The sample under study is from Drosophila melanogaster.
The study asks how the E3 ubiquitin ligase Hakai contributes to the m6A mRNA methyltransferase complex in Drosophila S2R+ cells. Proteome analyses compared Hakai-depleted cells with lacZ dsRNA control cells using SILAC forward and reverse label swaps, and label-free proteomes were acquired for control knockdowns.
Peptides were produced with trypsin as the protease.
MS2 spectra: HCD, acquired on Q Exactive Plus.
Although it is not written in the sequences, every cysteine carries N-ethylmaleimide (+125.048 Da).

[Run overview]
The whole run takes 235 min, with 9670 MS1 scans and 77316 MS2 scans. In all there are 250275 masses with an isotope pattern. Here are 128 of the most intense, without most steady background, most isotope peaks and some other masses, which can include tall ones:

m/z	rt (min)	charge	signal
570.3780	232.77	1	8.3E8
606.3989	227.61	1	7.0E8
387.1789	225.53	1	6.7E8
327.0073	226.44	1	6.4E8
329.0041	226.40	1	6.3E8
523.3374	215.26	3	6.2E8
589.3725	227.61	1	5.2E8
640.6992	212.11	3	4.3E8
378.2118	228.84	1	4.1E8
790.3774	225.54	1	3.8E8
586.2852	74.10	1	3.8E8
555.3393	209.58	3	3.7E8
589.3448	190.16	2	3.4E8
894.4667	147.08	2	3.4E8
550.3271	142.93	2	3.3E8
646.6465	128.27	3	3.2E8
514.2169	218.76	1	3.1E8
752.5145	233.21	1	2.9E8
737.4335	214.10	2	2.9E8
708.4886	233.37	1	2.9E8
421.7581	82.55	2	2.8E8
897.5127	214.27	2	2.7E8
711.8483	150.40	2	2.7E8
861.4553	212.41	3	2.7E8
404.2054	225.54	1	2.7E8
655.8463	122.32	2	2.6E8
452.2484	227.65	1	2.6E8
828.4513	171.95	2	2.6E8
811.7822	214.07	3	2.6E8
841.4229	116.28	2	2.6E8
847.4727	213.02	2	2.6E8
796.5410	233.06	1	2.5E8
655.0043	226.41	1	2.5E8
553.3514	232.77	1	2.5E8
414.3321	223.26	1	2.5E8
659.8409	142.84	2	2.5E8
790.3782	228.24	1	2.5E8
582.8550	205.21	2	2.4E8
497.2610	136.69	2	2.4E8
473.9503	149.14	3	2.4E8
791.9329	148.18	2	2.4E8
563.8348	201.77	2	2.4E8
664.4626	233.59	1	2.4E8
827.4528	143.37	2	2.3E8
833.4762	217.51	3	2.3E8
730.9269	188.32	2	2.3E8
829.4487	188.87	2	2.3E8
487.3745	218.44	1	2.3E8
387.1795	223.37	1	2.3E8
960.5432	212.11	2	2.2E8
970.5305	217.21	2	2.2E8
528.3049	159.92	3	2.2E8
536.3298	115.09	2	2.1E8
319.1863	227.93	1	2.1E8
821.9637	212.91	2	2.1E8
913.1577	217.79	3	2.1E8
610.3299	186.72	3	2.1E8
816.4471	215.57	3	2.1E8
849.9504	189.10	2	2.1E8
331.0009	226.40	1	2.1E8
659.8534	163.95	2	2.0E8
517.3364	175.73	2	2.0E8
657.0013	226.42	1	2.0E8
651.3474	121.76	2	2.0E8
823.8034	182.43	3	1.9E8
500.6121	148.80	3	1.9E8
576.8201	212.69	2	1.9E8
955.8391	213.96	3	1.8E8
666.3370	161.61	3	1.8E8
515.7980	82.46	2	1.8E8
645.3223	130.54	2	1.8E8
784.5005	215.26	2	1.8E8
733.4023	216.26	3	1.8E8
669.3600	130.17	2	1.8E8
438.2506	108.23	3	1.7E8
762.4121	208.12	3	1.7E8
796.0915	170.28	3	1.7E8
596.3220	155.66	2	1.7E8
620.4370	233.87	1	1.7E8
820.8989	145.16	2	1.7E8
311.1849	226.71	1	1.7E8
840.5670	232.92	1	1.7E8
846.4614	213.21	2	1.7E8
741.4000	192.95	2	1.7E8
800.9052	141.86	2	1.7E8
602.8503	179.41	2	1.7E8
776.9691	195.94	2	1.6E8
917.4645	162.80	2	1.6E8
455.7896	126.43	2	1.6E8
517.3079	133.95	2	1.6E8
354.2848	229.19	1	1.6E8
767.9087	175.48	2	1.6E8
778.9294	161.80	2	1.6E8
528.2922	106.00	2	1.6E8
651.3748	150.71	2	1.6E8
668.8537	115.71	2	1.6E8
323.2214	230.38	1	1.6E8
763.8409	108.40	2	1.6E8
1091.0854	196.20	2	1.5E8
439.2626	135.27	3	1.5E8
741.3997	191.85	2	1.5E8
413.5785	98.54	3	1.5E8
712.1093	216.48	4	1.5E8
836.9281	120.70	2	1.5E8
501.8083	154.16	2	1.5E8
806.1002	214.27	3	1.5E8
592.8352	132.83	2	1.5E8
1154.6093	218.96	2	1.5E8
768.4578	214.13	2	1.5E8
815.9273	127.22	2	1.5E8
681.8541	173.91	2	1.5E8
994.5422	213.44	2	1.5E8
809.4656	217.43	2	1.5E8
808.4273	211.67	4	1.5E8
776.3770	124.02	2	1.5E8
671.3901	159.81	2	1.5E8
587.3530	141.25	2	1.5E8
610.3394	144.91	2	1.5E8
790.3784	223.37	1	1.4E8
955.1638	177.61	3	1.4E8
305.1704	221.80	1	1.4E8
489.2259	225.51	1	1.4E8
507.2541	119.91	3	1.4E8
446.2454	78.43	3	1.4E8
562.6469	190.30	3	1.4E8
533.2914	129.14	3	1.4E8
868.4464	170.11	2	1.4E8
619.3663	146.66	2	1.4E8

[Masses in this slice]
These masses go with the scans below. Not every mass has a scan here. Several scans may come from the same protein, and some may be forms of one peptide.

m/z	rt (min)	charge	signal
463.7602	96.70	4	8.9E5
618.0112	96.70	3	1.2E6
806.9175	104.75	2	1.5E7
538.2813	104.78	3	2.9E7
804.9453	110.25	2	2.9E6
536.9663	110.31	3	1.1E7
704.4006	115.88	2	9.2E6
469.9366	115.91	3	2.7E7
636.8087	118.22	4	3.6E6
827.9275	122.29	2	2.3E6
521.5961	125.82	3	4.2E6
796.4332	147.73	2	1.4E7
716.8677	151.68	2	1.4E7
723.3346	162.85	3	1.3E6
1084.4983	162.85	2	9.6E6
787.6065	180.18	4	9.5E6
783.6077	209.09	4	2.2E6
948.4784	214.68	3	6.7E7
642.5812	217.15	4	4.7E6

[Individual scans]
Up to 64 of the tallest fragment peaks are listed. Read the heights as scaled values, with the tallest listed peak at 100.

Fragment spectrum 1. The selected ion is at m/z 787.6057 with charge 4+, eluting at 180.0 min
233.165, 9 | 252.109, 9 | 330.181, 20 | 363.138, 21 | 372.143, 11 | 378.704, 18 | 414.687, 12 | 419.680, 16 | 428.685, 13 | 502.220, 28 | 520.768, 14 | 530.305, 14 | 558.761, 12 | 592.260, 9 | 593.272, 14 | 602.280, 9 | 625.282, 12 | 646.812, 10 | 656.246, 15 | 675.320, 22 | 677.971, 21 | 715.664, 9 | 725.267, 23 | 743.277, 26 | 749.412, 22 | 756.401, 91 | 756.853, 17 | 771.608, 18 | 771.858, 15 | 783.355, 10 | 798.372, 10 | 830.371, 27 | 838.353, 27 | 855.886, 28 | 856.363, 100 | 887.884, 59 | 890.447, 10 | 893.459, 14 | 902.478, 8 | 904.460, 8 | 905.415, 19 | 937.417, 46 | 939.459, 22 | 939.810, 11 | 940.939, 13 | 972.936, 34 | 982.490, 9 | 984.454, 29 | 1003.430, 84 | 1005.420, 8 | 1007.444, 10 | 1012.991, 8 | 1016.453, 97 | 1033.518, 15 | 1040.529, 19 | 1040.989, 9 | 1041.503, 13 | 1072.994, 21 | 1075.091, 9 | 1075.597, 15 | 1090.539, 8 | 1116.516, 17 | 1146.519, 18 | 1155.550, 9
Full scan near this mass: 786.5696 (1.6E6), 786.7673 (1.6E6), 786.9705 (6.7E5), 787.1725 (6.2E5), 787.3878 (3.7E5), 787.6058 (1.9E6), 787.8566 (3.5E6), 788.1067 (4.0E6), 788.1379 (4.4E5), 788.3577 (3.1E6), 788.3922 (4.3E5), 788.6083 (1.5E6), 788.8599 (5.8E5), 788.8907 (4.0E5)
Proposed peptide: HNQM(+15.99)ESIFLSAVDM(+15.99)YGHDFHPENLQR, probability 0.99
Protein: Acetyl-CoA carboxylase, isoform A (Acc, A1Z784)
Peak assignments:
b(2)	252.11
y(5)++	330.18
b(3)-NH3	363.14
b(6)++	372.14
y(6)++	378.70
b(7)-H2O++	419.68
b(7)++	428.69
b(8)++	502.22
y(8)++	520.77
y(4)	530.31
b(9)++	558.76
y(14)+++	592.26
b(10)-H2O++	593.27
b(10)++	602.28
y(15)+++	625.28
y(10)++	646.81
b(5)	656.25
y(11)++	675.32
y(17)+++	677.97
y(18)+++	715.66
b(6)-H2O	725.27
b(6)	743.28
y(6)	756.40
y(12)++	756.85
p-CH4SO++++	771.61
p-CH4SO++++ isotope	771.86
p-NH3++++	783.36
y(13)-CH4SO++	798.37
y(13)++	830.37
b(7)-H2O	838.35
y(14)-CH4SO++	855.89
b(7)	856.36
y(14)++	887.88
y(7)	893.46
y(15)-CH4SO++	905.42
y(15)++	937.42
y(16)-CH4SO++	940.94
y(16)++	972.94
y(17)-CH4SO++	984.45
b(8)	1003.43
y(17)-H2O++	1007.44
y(17)++	1016.45
y(8)	1040.53
y(18)++	1072.99
b(9)	1116.52
y(19)++	1146.52
y(9)	1155.55

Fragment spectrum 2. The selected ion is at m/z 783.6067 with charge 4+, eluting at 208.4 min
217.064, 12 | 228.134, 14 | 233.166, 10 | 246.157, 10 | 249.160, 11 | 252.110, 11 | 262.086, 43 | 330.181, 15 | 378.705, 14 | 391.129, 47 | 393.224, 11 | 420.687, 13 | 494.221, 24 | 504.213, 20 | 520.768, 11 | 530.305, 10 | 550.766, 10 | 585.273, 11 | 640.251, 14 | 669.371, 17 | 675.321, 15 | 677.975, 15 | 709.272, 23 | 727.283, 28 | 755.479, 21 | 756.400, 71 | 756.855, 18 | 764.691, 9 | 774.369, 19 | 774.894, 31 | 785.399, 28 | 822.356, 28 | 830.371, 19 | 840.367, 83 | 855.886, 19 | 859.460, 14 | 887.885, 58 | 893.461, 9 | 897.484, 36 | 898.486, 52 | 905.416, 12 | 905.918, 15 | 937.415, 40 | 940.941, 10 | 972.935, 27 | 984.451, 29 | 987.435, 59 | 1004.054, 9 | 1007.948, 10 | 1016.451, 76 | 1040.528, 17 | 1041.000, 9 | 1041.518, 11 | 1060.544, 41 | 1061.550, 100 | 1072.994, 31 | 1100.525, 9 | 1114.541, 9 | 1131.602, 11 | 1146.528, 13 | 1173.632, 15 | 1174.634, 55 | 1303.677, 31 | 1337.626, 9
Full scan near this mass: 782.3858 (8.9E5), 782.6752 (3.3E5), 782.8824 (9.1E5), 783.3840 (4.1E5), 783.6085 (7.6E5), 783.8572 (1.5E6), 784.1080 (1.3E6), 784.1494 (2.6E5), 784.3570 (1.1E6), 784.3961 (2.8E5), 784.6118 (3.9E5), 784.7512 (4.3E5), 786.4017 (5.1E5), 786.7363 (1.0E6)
Compared with scan 1, the neutral mass is about 16.00 Da lighter. The peaks in common include scan 1's y(13)++, y(14)++, y(15)++, y(16)++, y(17)++, y(17)+++, y(18)++ and y(19)++. Moved by the same mass, divided by the ion's charge: scan 1's b(5) to 640.25, b(6) to 727.28, b(7) to 840.37, b(7)++ to 420.69, b(8) to 987.44.
Proposed peptide: HNQMESIFLSAVDM(+15.99)YGHDFHPENLQR, probability 0.99
Protein: Acetyl-CoA carboxylase, isoform A (Acc, A1Z784)
Peak assignments:
int(NL)	228.13
b(2)	252.11
y(5)++	330.18
y(6)++	378.71
b(7)++	420.69
b(8)++	494.22
y(8)++	520.77
y(4)	530.31
b(9)++	550.77
b(10)-H2O++	585.27
b(5)	640.25
y(11)++	675.32
y(17)+++	677.98
b(6)-H2O	709.27
b(6)	727.28
y(6)	756.40
y(12)++	756.86
y(19)+++	764.69
b(7)-H2O	822.36
y(13)++	830.37
b(7)	840.37
y(14)-CH4SO++	855.89
y(14)++	887.89
y(7)	893.46
y(15)-CH4SO++	905.42
y(15)-CH4SO++ isotope	905.92
y(15)++	937.42
y(16)-CH4SO++	940.94
y(16)++	972.94
y(17)-CH4SO++	984.45
b(8)	987.44
y(17)-NH3++	1007.95
y(17)++	1016.45
y(8)	1040.53
y(18)-CH4SO++	1041.00
y(18)++	1072.99
b(9)	1100.53
y(19)++	1146.53

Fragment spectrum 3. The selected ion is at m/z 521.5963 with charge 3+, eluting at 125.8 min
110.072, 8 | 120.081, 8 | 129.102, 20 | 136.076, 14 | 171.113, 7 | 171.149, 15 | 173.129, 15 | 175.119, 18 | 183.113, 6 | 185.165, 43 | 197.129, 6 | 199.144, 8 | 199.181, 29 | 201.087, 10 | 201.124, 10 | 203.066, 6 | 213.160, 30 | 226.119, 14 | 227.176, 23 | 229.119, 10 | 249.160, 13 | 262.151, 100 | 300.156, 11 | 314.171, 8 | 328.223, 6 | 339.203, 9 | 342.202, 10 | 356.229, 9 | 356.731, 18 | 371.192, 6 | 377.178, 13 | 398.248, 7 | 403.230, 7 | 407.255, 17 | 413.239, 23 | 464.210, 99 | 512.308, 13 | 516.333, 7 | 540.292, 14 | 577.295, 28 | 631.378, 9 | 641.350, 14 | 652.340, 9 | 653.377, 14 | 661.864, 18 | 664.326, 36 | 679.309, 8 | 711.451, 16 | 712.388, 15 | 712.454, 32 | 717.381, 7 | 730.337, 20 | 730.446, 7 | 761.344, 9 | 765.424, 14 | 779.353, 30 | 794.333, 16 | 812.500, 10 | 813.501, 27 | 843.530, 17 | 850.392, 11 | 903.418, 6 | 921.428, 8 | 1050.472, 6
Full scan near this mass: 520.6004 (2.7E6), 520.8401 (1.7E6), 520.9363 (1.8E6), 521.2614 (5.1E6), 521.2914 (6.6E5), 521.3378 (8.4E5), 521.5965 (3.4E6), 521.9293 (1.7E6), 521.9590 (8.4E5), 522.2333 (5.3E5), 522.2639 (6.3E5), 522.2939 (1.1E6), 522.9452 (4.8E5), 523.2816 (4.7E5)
Proposed peptide: VLEAVEAADSISDSR as its M+1 isotope, probability 0.99
Protein: Acetyl-CoA carboxylase, isoform A (Acc, A1Z784)
Peak assignments:
int(AV)	171.11
int(SI-CO)	173.13
y(1)	175.12
int(SI-H2O)	183.11
a(2)	185.17
int(EA)	201.09
int(SI)	201.12
int(DS)	203.07
b(2)	213.16
int(VE)	229.12
y(2)	262.15
int(EAV)	300.16
int(LEA)	314.17
b(3)	342.20
int(AVEA)	371.19
y(3)	377.18
b(4)	413.24
y(4)	464.21
b(5)	512.31
y(5)	577.30
b(6)	641.35
y(6)	664.33
b(7)	712.39
y(7)-H2O	761.34
y(7)	779.35
y(8)	850.39
y(9)-H2O	903.42
y(9)	921.43
y(10)	1050.47

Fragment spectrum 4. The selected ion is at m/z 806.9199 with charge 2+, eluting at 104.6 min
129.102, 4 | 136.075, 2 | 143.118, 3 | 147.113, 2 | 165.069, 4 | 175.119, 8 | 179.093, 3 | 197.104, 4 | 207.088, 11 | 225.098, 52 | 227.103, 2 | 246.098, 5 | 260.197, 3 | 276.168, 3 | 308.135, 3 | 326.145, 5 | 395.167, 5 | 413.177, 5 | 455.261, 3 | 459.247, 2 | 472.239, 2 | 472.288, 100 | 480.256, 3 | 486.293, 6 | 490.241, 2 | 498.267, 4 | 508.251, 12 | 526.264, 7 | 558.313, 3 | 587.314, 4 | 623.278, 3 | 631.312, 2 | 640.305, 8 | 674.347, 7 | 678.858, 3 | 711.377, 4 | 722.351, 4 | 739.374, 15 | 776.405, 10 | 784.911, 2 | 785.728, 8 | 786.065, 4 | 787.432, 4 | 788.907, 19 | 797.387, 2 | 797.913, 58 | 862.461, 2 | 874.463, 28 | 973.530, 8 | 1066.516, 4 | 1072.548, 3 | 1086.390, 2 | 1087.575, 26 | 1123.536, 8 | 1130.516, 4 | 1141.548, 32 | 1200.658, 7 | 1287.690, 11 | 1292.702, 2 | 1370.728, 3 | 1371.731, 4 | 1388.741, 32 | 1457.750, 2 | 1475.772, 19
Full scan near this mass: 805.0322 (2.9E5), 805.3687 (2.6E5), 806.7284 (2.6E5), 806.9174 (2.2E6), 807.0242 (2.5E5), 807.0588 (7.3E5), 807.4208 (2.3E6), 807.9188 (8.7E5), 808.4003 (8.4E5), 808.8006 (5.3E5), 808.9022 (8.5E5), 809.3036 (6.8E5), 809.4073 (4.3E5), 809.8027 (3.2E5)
Proposed peptide: HSTSINVSLSDPVTR, probability 0.99
Protein: Acetyl-CoA carboxylase, isoform A (Acc, A1Z784)
Peak assignments:
y(1)	175.12
a(2)	197.10
b(2)-H2O	207.09
b(2)	225.10
y(2)	276.17
b(3)-H2O	308.14
b(3)	326.15
b(4)-H2O	395.17
b(4)	413.18
y(4)-NH3	455.26
y(4)	472.29
a(5)	498.27
b(5)-H2O	508.25
b(5)	526.26
y(5)	587.31
b(6)-NH3	623.28
b(6)	640.31
y(6)	674.35
a(7)	711.38
b(7)-NH3	722.35
b(7)	739.37
y(7)	787.43
p-H2O++	797.91
y(8)	874.46
y(9)	973.53
y(10)	1087.58
b(11)-H2O	1123.54
b(11)	1141.55
y(11)	1200.66
y(12)	1287.69
y(13)-H2O	1370.73
y(13)-H2O isotope	1371.73
y(13)	1388.74
y(14)-H2O	1457.75
y(14)	1475.77

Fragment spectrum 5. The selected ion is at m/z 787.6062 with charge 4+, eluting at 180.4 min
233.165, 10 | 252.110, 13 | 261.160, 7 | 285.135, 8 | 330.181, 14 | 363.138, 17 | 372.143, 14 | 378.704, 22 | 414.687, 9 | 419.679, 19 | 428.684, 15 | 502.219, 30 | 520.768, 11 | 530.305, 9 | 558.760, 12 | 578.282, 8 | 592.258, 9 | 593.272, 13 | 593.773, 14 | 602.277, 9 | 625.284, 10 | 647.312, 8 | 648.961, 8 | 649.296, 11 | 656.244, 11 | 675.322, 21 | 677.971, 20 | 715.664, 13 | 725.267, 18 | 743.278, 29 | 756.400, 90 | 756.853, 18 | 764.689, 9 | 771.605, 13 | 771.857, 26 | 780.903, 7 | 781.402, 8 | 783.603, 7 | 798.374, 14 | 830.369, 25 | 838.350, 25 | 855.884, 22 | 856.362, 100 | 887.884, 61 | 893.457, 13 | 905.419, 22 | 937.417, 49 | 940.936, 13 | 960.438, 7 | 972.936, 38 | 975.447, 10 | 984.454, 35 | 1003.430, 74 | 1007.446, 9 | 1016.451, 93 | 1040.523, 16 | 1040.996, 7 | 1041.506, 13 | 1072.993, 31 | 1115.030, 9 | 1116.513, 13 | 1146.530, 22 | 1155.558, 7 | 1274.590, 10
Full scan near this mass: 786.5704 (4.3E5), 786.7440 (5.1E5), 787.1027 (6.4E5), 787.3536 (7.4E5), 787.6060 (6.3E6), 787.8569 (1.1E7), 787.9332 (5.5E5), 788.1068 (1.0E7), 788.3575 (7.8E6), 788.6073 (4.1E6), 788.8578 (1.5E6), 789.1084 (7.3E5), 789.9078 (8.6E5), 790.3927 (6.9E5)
Same precursor as scan 1 and at about the same time. Shared peaks include that scan's y(15)++, y(15)+++, y(16)++, y(17)++, y(17)+++, y(18)++, y(18)+++ and y(19)++.
Proposed peptide: HNQM(+15.99)ESIFLSAVDM(+15.99)YGHDFHPENLQR, probability 0.99
Protein: Acetyl-CoA carboxylase, isoform A (Acc, A1Z784)
Peak assignments:
int(IF-CO)	233.17
b(2)	252.11
int(IF)	261.16
int(FH)	285.14
y(5)++	330.18
b(3)-NH3	363.14
b(6)++	372.14
y(6)++	378.70
b(7)-H2O++	419.68
b(7)++	428.68
b(8)++	502.22
y(8)++	520.77
y(4)	530.31
b(9)++	558.76
y(9)++	578.28
y(14)+++	592.26
b(10)-H2O++	593.27
b(10)-H2O++ isotope	593.77
b(10)++	602.28
y(15)+++	625.28
y(16)+++	648.96
y(16)+++ isotope	649.30
b(5)	656.24
y(11)++	675.32
y(17)+++	677.97
y(18)+++	715.66
b(6)-H2O	725.27
b(6)	743.28
y(6)	756.40
y(12)++	756.85
y(19)+++	764.69
p-CH4SO++++	771.61
p-CH4SO++++ isotope	771.86
y(13)-CH4SO++	798.37
y(13)++	830.37
b(7)-H2O	838.35
y(14)-CH4SO++	855.88
b(7)	856.36
y(14)++	887.88
y(7)	893.46
y(15)-CH4SO++	905.42
y(15)++	937.42
y(16)-CH4SO++	940.94
y(16)++	972.94
y(17)-CH4SO++	984.45
b(8)	1003.43
y(17)-H2O++	1007.45
y(17)++	1016.45
y(8)	1040.52
y(18)-CH4SO++	1041.00
y(18)-CH4SO++ isotope	1041.51
y(18)++	1072.99
b(9)	1116.51
y(19)++	1146.53
y(9)	1155.56
b(11)	1274.59

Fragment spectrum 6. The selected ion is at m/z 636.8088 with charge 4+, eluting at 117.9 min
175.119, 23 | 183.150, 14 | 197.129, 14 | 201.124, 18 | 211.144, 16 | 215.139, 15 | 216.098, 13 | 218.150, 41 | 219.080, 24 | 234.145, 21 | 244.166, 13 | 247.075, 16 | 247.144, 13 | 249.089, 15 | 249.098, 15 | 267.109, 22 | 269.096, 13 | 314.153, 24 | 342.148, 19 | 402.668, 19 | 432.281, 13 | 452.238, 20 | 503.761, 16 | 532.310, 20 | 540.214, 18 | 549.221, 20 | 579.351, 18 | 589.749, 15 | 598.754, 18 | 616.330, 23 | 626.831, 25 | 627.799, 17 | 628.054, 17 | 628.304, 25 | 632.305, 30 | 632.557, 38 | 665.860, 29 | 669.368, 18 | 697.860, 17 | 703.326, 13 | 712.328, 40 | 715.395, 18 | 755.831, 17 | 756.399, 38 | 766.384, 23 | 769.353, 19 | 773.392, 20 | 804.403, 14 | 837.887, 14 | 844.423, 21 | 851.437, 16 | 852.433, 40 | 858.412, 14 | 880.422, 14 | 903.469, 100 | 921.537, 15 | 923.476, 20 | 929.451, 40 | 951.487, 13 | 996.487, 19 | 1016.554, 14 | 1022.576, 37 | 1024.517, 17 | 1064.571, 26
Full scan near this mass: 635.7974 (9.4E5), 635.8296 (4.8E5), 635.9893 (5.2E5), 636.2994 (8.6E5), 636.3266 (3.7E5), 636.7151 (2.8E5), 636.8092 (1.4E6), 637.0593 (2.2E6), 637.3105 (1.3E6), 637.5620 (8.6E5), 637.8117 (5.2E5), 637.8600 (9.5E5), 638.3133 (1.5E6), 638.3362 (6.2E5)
Proposed peptide: EHNKDDM(+15.99)QTVVNTIFSHSQVAK, probability 0.90
Protein: Acetyl-CoA carboxylase, isoform A (Acc, A1Z784)
Peak assignments:
y(2)-NH3	201.12
y(2)	218.15
b(2)-H2O	249.10
b(2)	267.11
y(8)++	452.24
y(5)	532.31
b(9)-H2O++	549.22
b(10)-H2O++	598.75
y(11)++	616.33
p-H2O++++	632.31
p-NH3++++	632.56
y(12)++	665.86
y(6)	669.37
y(13)++	715.40
b(13)-H2O++	755.83
y(7)	756.40
y(8)	903.47
y(9)	1016.55

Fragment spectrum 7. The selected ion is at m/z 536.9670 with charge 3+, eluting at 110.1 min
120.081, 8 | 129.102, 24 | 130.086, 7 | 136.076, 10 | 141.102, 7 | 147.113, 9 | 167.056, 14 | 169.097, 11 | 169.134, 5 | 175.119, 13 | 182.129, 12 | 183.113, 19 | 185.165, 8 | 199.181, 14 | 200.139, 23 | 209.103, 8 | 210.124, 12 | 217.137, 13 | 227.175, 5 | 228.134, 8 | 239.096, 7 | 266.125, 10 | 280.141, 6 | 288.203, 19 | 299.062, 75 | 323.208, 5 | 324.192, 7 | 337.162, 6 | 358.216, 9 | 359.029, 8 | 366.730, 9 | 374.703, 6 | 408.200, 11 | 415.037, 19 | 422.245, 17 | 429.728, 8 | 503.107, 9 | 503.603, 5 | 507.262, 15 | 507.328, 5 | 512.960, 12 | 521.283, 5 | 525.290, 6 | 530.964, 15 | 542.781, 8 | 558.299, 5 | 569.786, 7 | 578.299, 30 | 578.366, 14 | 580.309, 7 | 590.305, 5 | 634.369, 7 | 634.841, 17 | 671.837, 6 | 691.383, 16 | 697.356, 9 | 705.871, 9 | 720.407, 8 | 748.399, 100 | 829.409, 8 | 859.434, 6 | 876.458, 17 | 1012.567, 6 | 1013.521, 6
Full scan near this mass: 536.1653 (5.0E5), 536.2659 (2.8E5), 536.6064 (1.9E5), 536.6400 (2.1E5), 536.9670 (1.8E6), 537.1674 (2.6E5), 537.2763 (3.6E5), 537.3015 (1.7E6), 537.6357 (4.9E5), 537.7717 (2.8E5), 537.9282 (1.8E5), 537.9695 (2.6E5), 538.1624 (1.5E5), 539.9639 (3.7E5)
Proposed peptide: QVLIAAHQPAYELR, probability 0.99
Protein: Acetyl-CoA carboxylase, isoform A (Acc, A1Z784)
Peak assignments:
imm Y	136.08
int(PA-CO)	141.10
int(PA)	169.10
y(1)	175.12
int(LI-CO)	199.18
a(2)	200.14
int(AH)	209.10
b(2)-H2O	210.12
int(LI)	227.18
b(2)	228.13
int(HQ)	266.13
int(AAH)	280.14
y(2)	288.20
b(3)-H2O	323.21
b(3)-NH3	324.19
int(AHQ)	337.16
b(7)-H2O++	358.22
y(6)++	374.70
int(AAHQ)	408.20
b(8)-H2O++	422.25
y(7)-H2O++	429.73
y(8)++	507.26
b(5)-H2O	507.33
p-H2O+++	530.96
y(9)++	542.78
y(10)-NH3++	569.79
y(10)++	578.30
b(6)-H2O	578.37
y(4)	580.31
y(11)++	634.84
y(12)++	691.38
y(6)	748.40
y(7)-NH3	859.43
y(7)	876.46
b(10)-NH3	1012.57
y(8)	1013.52

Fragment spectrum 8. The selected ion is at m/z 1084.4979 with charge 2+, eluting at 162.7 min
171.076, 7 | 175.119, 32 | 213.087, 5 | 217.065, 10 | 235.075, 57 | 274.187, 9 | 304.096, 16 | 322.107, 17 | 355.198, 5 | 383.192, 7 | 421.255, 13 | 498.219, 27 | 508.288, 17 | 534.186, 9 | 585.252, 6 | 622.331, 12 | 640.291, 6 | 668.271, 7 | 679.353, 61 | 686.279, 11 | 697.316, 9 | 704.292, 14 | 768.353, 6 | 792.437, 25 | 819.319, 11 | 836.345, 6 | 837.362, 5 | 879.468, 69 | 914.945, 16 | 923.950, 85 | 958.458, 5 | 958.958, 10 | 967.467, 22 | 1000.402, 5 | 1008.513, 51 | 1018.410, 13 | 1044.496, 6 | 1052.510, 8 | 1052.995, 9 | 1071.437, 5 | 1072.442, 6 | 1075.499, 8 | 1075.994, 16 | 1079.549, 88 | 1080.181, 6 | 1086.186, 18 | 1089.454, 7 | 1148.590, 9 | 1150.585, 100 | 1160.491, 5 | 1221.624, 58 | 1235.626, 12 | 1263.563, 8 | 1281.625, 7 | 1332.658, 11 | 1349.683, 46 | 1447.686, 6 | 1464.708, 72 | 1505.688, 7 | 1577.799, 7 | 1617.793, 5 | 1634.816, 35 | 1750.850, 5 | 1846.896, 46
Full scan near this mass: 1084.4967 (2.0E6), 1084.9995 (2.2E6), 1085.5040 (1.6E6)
Proposed peptide: M(+15.99)SSPDGLDQAAAESLGNSFVR, probability 0.99
Protein: Acetyl-CoA carboxylase, isoform A (Acc, A1Z784)
Peak assignments:
b(2)-CH4SO	171.08
y(1)	175.12
int(PD)	213.09
b(2)-H2O	217.07
b(2)	235.08
y(2)	274.19
b(3)-H2O	304.10
b(3)	322.11
int(PDGL)	383.19
y(3)	421.26
int(PDGLD)	498.22
y(4)	508.29
b(5)	534.19
y(5)	622.33
b(7)-CH4SO	640.29
y(6)	679.35
b(7)-H2O	686.28
b(7)	704.29
y(7)	792.44
b(8)	819.32
y(8)	879.47
y(18)-H2O++	914.95
y(18)++	923.95
y(19)-H2O++	958.46
y(19)-NH3++	958.96
y(19)++	967.47
b(10)-H2O	1000.40
y(9)	1008.51
b(10)	1018.41
b(11)-H2O	1071.44
b(11)-H2O isotope	1072.44
p-H2O++	1075.50
p-NH3++	1075.99
y(10)	1079.55
b(11)	1089.45
y(11)	1150.59
b(12)	1160.49
y(12)	1221.62
y(13)-NH3	1332.66
y(13)	1349.68
y(14)-NH3	1447.69
y(14)	1464.71
y(15)	1577.80
y(16)-NH3	1617.79
y(16)	1634.82
y(18)	1846.90

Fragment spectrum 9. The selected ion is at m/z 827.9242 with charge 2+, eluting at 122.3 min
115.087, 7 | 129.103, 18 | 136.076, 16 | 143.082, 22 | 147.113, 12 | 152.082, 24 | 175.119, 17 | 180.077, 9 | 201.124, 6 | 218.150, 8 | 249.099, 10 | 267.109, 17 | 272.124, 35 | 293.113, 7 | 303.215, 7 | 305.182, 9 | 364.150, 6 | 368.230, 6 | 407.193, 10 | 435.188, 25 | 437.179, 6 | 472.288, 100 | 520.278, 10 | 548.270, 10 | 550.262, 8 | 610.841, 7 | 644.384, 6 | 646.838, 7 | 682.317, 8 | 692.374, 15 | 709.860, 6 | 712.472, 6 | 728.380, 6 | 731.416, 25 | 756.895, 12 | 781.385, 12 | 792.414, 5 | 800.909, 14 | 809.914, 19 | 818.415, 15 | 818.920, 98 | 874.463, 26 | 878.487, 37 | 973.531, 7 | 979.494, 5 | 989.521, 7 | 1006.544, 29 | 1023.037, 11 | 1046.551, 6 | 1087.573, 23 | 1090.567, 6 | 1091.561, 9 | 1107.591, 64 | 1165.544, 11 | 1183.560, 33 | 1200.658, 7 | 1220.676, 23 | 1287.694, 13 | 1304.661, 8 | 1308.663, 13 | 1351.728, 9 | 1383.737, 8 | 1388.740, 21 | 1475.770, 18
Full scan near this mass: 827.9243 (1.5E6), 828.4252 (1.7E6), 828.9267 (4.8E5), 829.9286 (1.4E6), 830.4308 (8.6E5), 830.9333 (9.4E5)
Compared with scan 4, the neutral mass is about 42.01 Da heavier. Shared peaks include that scan's y(4), y(8), y(9), y(10), y(11), y(12), y(13) and y(14). Moved by the same mass: scan 4's b(2) to 267.11, b(6) to 682.32, b(7) to 781.39, b(11) to 1183.56.
Proposed peptide: (+42.01)-HSTSINVSLSDPVTR, probability 0.80
Protein: Acetyl-CoA carboxylase, isoform A (Acc, A1Z784), if the peptide is right
Peak assignments:
a(1)	152.08
y(1)	175.12
b(1)	180.08
int(SI)	201.12
b(2)-H2O	249.10
b(2)	267.11
b(4)-H2O	437.18
y(4)	472.29
b(5)-H2O	550.26
b(6)	682.32
b(7)	781.39
p-H2O++	818.92
y(8)	874.46
y(9)	973.53
y(10)	1087.57
b(11)-H2O	1165.54
b(11)	1183.56
y(11)	1200.66
y(12)	1287.69
y(13)	1388.74
y(14)	1475.77
Probable second peptide in the scan: AAEYLTQFSNNLRK, charge 2, m/z 827.93; its peaks: b(2) 143.08, y(1) 147.11, b(3) 272.12, y(2) 303.22, b(4) 435.19, b(5) 548.27, y(5) 644.38, y(6) 731.42, y(7) 878.49, y(8) 1006.54, y(9) 1107.59, y(10) 1220.68, y(11) 1383.74

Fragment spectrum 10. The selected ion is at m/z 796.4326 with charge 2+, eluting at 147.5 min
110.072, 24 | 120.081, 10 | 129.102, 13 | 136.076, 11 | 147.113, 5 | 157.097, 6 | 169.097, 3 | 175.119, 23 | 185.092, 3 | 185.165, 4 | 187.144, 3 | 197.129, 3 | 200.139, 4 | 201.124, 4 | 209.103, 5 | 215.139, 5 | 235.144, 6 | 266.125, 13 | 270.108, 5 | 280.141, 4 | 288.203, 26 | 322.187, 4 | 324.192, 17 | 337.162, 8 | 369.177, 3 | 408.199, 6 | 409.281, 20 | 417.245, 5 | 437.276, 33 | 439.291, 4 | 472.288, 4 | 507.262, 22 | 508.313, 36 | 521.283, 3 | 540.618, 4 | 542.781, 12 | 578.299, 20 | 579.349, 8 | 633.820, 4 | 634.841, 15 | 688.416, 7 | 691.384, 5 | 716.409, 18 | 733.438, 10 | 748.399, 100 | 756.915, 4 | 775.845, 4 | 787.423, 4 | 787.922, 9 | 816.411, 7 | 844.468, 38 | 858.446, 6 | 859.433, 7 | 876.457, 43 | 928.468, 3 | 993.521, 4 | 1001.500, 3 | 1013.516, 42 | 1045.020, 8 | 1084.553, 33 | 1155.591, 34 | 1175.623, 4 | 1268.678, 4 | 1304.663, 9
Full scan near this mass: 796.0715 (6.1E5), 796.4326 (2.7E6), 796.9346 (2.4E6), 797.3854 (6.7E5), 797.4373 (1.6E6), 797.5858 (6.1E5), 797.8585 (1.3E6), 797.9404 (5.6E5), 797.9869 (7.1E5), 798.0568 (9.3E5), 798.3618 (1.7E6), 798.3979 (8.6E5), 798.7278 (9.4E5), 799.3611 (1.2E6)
Relative to scan 7, this peptide measures about 17.03 Da lighter. Shared peaks include that scan's y(6), y(7), y(8), y(8)++, y(9)++, y(10)++, y(11)++ and y(12)++.
Proposed peptide: (-17.03)-QVLIAAHQPAYELR, probability 0.99
Protein: Acetyl-CoA carboxylase, isoform A (Acc, A1Z784)
Peak assignments:
imm H	110.07
imm Y	136.08
int(PA)	169.10
y(1)	175.12
int(AH)	209.10
int(HQ)	266.13
int(AAH)	280.14
y(2)	288.20
b(3)	324.19
int(AHQ)	337.16
int(AAHQ)	408.20
a(4)	409.28
y(3)	417.25
b(4)	437.28
y(8)++	507.26
b(5)	508.31
y(9)++	542.78
y(10)++	578.30
b(6)	579.35
y(11)++	634.84
a(7)	688.42
y(12)++	691.38
b(7)	716.41
y(6)	748.40
p-H2O++	787.42
p-NH3++	787.92
b(8)	844.47
y(7)-H2O	858.45
y(7)-NH3	859.43
y(7)	876.46
y(8)	1013.52
y(9)	1084.55
y(10)	1155.59
b(11)	1175.62
y(11)	1268.68
b(12)	1304.66

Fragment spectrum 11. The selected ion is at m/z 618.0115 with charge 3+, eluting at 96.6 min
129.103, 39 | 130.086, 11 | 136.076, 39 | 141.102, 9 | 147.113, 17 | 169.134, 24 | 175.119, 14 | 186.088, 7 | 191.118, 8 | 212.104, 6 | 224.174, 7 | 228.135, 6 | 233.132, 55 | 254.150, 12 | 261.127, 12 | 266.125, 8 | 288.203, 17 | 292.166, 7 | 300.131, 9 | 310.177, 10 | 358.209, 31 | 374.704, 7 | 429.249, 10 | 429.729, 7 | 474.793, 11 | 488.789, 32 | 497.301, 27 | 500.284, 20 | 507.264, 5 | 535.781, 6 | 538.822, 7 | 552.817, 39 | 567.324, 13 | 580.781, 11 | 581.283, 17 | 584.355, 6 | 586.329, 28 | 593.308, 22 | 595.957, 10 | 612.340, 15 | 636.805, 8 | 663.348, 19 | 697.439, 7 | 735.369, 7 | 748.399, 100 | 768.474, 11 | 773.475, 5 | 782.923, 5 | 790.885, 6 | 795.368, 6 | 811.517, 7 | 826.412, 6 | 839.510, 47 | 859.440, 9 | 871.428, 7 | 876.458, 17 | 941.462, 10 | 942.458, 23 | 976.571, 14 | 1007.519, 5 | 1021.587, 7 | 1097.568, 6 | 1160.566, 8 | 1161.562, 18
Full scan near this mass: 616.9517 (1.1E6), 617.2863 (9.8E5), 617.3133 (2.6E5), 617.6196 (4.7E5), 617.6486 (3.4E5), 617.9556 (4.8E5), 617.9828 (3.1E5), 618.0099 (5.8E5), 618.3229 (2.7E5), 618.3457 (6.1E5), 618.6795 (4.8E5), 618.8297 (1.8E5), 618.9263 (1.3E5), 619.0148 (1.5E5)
Compared with scan 7, the neutral mass is about 243.13 Da heavier. Shared peaks include scan 7's y(1), y(2), y(6), y(6)++, y(7) and y(8)++.
Proposed peptide: SRQVLIAAHQPAYELR, probability 0.99
Protein: Acetyl-CoA carboxylase, isoform A (Acc, A1Z784)
Peak assignments:
imm Y	136.08
y(1)	175.12
int(QV)	228.14
int(HQ)	266.13
y(2)	288.20
y(6)++	374.70
y(7)-H2O++	429.73
b(9)++	488.79
y(8)++	507.26
b(10)++	552.82
b(5)-NH3	567.32
b(5)	584.36
p-NH3+++	612.34
b(6)	697.44
y(6)	748.40
b(7)	768.47
b(14)++	782.92
a(8)	811.52
b(8)	839.51
y(7)-NH3	859.44
y(7)	876.46
b(9)	976.57

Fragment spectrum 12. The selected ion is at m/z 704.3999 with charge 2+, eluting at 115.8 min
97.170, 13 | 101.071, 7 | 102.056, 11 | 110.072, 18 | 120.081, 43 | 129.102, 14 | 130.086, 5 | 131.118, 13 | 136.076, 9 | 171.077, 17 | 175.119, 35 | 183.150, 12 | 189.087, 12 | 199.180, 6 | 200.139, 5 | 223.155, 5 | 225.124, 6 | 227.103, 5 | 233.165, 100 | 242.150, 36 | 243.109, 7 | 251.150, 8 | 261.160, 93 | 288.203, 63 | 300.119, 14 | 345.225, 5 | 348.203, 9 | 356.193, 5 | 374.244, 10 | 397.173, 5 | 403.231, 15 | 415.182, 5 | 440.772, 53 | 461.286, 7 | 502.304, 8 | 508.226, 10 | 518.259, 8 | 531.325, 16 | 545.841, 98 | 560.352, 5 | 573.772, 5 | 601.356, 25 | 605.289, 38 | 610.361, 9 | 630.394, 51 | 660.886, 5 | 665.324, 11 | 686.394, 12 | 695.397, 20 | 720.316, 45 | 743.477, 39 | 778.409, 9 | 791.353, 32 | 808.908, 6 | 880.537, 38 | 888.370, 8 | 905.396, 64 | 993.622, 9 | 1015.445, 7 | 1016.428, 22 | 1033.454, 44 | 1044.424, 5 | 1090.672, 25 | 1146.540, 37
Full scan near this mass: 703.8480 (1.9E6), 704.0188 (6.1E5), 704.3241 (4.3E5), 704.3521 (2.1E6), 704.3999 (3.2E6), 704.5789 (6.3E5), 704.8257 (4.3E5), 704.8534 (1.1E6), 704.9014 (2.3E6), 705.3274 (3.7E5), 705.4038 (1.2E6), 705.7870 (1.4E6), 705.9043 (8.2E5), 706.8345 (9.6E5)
Proposed peptide: STEPIHIVSVAVR, probability 0.99
Protein: Acetyl-CoA carboxylase, isoform A (Acc, A1Z784)
Peak assignments:
imm E	102.06
imm H	110.07
b(2)-H2O	171.08
y(1)	175.12
b(2)	189.09
b(3)-H2O	300.12
y(3)	345.23
int(PIH)	348.20
b(4)-H2O	397.17
b(4)	415.18
y(8)++	440.77
int(PIHI)	461.29
y(5)	531.33
y(10)++	545.84
int(PIHIV)	560.35
y(11)-H2O++	601.36
y(11)++	610.36
y(6)	630.39
y(12)++	660.89
b(6)	665.32
p-H2O++	695.40
y(7)	743.48
b(7)	778.41
y(8)	880.54
y(9)	993.62
y(10)	1090.67

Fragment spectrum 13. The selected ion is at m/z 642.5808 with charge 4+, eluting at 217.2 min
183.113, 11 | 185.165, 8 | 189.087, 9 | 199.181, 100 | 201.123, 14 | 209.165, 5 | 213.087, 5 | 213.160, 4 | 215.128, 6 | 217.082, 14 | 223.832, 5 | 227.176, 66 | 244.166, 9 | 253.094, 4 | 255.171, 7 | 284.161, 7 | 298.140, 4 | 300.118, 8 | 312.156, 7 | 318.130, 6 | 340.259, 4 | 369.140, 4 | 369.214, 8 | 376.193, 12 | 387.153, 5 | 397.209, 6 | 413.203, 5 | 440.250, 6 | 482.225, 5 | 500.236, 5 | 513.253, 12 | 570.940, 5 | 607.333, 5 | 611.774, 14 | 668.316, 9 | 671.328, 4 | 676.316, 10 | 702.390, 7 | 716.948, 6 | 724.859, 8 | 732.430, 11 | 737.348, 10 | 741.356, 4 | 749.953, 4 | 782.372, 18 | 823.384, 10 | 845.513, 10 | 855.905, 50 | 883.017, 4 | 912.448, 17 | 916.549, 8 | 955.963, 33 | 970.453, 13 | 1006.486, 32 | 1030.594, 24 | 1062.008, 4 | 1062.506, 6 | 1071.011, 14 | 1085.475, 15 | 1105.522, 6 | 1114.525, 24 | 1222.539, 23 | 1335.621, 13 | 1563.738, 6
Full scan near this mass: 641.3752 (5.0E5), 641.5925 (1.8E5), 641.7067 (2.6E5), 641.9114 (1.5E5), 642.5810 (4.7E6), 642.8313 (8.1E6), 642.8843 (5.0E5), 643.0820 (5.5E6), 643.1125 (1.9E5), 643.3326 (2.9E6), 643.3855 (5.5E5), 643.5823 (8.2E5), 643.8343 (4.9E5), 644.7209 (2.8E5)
Proposed peptide: LILSETSIFDILHDFFYHSNR, probability 0.99
Protein: Acetyl-CoA carboxylase, isoform A (Acc, A1Z784)
Peak assignments:
int(LS-H2O)	183.11
int(TS)	189.09
a(2)	199.18
int(LS)	201.12
b(2)-H2O	209.17
int(SE)	217.08
b(2)	227.18
int(HD)	253.09
int(SET-H2O)	300.12
int(SET)	318.13
b(3)	340.26
y(3)	376.19
y(4)	513.25
y(13)+++	570.94
y(9)++	611.77
y(10)++	668.32
y(16)+++	671.33
y(5)	676.32
y(11)++	724.86
y(12)++	782.37
y(6)	823.38
y(13)++	855.91
y(14)++	912.45
y(15)++	955.96
y(7)	970.45
y(16)++	1006.49
y(17)-H2O++	1062.01
y(17)-H2O++ isotope	1062.51
y(17)++	1071.01
y(8)	1085.48
y(18)-H2O++	1105.52
y(18)++	1114.53
y(9)	1222.54
y(10)	1335.62
y(12)	1563.74

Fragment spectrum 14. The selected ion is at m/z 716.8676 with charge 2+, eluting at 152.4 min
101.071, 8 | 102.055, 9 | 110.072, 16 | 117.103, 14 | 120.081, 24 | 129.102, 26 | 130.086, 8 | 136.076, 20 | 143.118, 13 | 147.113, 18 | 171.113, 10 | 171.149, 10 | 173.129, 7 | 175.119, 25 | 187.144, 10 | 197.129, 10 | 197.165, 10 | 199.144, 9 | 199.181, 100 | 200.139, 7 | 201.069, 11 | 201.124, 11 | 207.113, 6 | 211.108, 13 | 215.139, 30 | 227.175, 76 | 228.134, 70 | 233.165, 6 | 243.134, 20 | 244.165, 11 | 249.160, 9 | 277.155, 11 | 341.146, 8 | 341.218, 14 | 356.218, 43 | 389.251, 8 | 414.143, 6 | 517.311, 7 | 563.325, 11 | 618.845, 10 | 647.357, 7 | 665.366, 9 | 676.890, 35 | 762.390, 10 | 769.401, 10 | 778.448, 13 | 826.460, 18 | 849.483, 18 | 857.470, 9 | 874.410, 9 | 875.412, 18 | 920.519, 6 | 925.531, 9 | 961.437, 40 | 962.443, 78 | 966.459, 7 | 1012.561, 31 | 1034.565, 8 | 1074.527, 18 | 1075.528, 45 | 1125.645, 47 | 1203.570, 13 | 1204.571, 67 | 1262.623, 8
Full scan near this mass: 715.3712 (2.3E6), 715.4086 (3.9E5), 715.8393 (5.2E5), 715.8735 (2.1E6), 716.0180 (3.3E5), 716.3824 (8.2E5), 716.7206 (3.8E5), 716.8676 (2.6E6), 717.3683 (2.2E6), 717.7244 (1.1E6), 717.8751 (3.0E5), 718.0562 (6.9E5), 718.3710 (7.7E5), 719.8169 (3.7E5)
Proposed peptide: AVCNAALEVYVR, probability 0.90
Protein: Acetyl-CoA carboxylase, isoform A (Acc, A1Z784)
Peak assignments:
imm E	102.06
imm Y	136.08
a(2)	143.12
b(2)	171.11
y(1)	175.12
y(5)-H2O	647.36
y(5)	665.37
y(6)	778.45
y(7)	849.48
y(8)	920.52
y(9)	1034.57
y(10)	1262.62

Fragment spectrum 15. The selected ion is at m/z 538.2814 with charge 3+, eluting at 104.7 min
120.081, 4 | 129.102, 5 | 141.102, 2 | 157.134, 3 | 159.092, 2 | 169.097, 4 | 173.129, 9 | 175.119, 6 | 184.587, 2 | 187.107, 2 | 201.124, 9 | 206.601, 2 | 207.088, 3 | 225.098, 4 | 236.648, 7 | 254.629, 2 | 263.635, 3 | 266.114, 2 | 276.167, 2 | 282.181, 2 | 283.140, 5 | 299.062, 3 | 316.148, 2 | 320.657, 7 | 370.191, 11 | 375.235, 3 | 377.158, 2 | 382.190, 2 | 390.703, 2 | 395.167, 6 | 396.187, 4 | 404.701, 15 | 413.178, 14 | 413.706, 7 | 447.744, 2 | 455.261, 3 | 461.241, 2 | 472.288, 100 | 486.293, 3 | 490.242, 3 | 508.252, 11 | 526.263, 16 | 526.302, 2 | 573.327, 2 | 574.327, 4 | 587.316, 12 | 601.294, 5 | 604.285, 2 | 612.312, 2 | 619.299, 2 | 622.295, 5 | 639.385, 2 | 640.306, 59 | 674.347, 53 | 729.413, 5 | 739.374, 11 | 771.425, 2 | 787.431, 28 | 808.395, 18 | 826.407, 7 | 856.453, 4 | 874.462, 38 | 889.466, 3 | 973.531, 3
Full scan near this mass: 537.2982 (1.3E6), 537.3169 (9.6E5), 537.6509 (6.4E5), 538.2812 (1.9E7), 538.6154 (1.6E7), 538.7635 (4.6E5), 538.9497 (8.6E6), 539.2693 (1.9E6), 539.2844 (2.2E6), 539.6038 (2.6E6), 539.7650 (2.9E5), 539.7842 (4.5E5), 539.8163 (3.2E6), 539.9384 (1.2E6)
Same neutral mass as scan 4, at another charge and at about the same time. Shared peaks include scan 4's y(1), y(2), y(4), y(5), y(6), y(7), y(8) and y(9).
Proposed peptide: HSTSINVSLSDPVTR, probability 0.99
Protein: Acetyl-CoA carboxylase, isoform A (Acc, A1Z784)
Peak assignments:
int(VS-H2O)	169.10
int(SI-CO)	173.13
y(1)	175.12
int(VS)	187.11
int(SI)	201.12
b(2)-H2O	207.09
b(2)	225.10
y(4)++	236.65
b(5)-H2O++	254.63
b(5)++	263.64
y(2)	276.17
int(LSD)	316.15
b(6)++	320.66
b(7)++	370.19
y(3)	375.24
b(4)-H2O	395.17
b(8)-H2O++	404.70
b(4)	413.18
b(8)++	413.71
y(4)-NH3	455.26
b(9)-H2O++	461.24
y(4)	472.29
b(5)-H2O	508.25
b(5)	526.26
y(5)	587.32
a(6)	612.31
b(6)-H2O	622.30
b(6)	640.31
y(6)	674.35
b(7)	739.37
y(7)	787.43
b(8)-H2O	808.40
b(8)	826.41
y(8)-H2O	856.45
y(8)	874.46
y(9)	973.53

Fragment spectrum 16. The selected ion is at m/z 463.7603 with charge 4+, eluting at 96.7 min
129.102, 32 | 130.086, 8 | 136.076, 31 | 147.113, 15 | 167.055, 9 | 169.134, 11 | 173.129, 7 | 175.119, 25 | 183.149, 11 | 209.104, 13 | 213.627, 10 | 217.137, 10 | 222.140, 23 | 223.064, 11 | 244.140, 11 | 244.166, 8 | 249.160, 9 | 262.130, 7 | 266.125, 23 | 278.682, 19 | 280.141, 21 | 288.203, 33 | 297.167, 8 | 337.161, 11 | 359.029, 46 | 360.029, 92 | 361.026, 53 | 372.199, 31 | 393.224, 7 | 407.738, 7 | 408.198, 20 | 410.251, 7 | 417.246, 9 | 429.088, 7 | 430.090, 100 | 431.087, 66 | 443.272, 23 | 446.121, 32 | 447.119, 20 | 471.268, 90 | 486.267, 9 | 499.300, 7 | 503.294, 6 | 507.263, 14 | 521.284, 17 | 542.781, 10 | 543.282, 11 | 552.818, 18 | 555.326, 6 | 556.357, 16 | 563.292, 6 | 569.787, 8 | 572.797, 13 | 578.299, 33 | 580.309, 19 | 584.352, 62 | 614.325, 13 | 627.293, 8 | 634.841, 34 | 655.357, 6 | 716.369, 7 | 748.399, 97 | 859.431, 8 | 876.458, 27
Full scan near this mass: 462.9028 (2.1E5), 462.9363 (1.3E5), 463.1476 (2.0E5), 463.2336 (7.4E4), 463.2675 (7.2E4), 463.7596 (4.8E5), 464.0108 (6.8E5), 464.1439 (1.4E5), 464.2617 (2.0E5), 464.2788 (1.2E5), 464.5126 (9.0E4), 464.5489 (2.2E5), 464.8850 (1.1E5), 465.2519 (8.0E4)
The same neutral mass as scan 11, at another charge and at about the same time. Shared peaks include scan 11's b(5), b(10)++, y(1), y(2), y(6), y(7) and y(8)++.
Proposed peptide: SRQVLIAAHQPAYELR, probability 0.99
Protein: Acetyl-CoA carboxylase, isoform A (Acc, A1Z784)
Peak assignments:
imm Y	136.08
y(1)	175.12
b(2)	244.14
int(AAH)	280.14
y(2)	288.20
int(AHQ)	337.16
b(3)	372.20
int(IAAH)	393.22
int(AAHQ)	408.20
y(3)	417.25
a(4)	443.27
b(4)	471.27
y(8)++	507.26
y(9)++	542.78
y(9)++ isotope	543.28
b(10)++	552.82
a(5)	556.36
y(10)-NH3++	569.79
y(10)++	578.30
y(4)	580.31
b(5)	584.35
y(11)++	634.84
y(6)	748.40
y(7)-NH3	859.43
y(7)	876.46

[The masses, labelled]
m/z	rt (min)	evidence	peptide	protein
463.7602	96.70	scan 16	SRQVLIAAHQPAYELR	Acc
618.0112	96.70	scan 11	SRQVLIAAHQPAYELR	Acc
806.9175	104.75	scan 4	HSTSINVSLSDPVTR	Acc
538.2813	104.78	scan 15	HSTSINVSLSDPVTR	Acc
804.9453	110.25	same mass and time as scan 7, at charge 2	QVLIAAHQPAYELR	Acc
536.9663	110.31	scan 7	QVLIAAHQPAYELR	Acc
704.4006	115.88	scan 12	STEPIHIVSVAVR	Acc
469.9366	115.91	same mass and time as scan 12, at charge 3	STEPIHIVSVAVR	Acc
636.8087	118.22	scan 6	EHNKDDM(+15.99)QTVVNTIFSHSQVAK	Acc
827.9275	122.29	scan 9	(+42.01)-HSTSINVSLSDPVTR (uncertain)	Acc, if the peptide is right
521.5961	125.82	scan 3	VLEAVEAADSISDSR as its M+1 isotope	Acc
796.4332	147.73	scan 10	(-17.03)-QVLIAAHQPAYELR	Acc
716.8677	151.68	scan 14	AVCNAALEVYVR	Acc
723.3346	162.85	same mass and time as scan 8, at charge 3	M(+15.99)SSPDGLDQAAAESLGNSFVR	Acc
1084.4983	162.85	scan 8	M(+15.99)SSPDGLDQAAAESLGNSFVR	Acc
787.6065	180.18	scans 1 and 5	HNQM(+15.99)ESIFLSAVDM(+15.99)YGHDFHPENLQR	Acc
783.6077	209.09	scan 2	HNQMESIFLSAVDM(+15.99)YGHDFHPENLQR	Acc
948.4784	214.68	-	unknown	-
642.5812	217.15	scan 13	LILSETSIFDILHDFFYHSNR	Acc

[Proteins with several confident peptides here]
- Scans 1, 2, 3, 4, 5, 6, 7, 8, 10, 11, 12, 13, 14, 15 and 16: 10 peptides of Acetyl-CoA carboxylase, isoform A (Acc, A1Z784). These scans cover residues 1151-1172, 1217-1291, 1332-1352, 1389-1418 and 1427-1439 of its 2482 residues. Scan 9 may belong here too.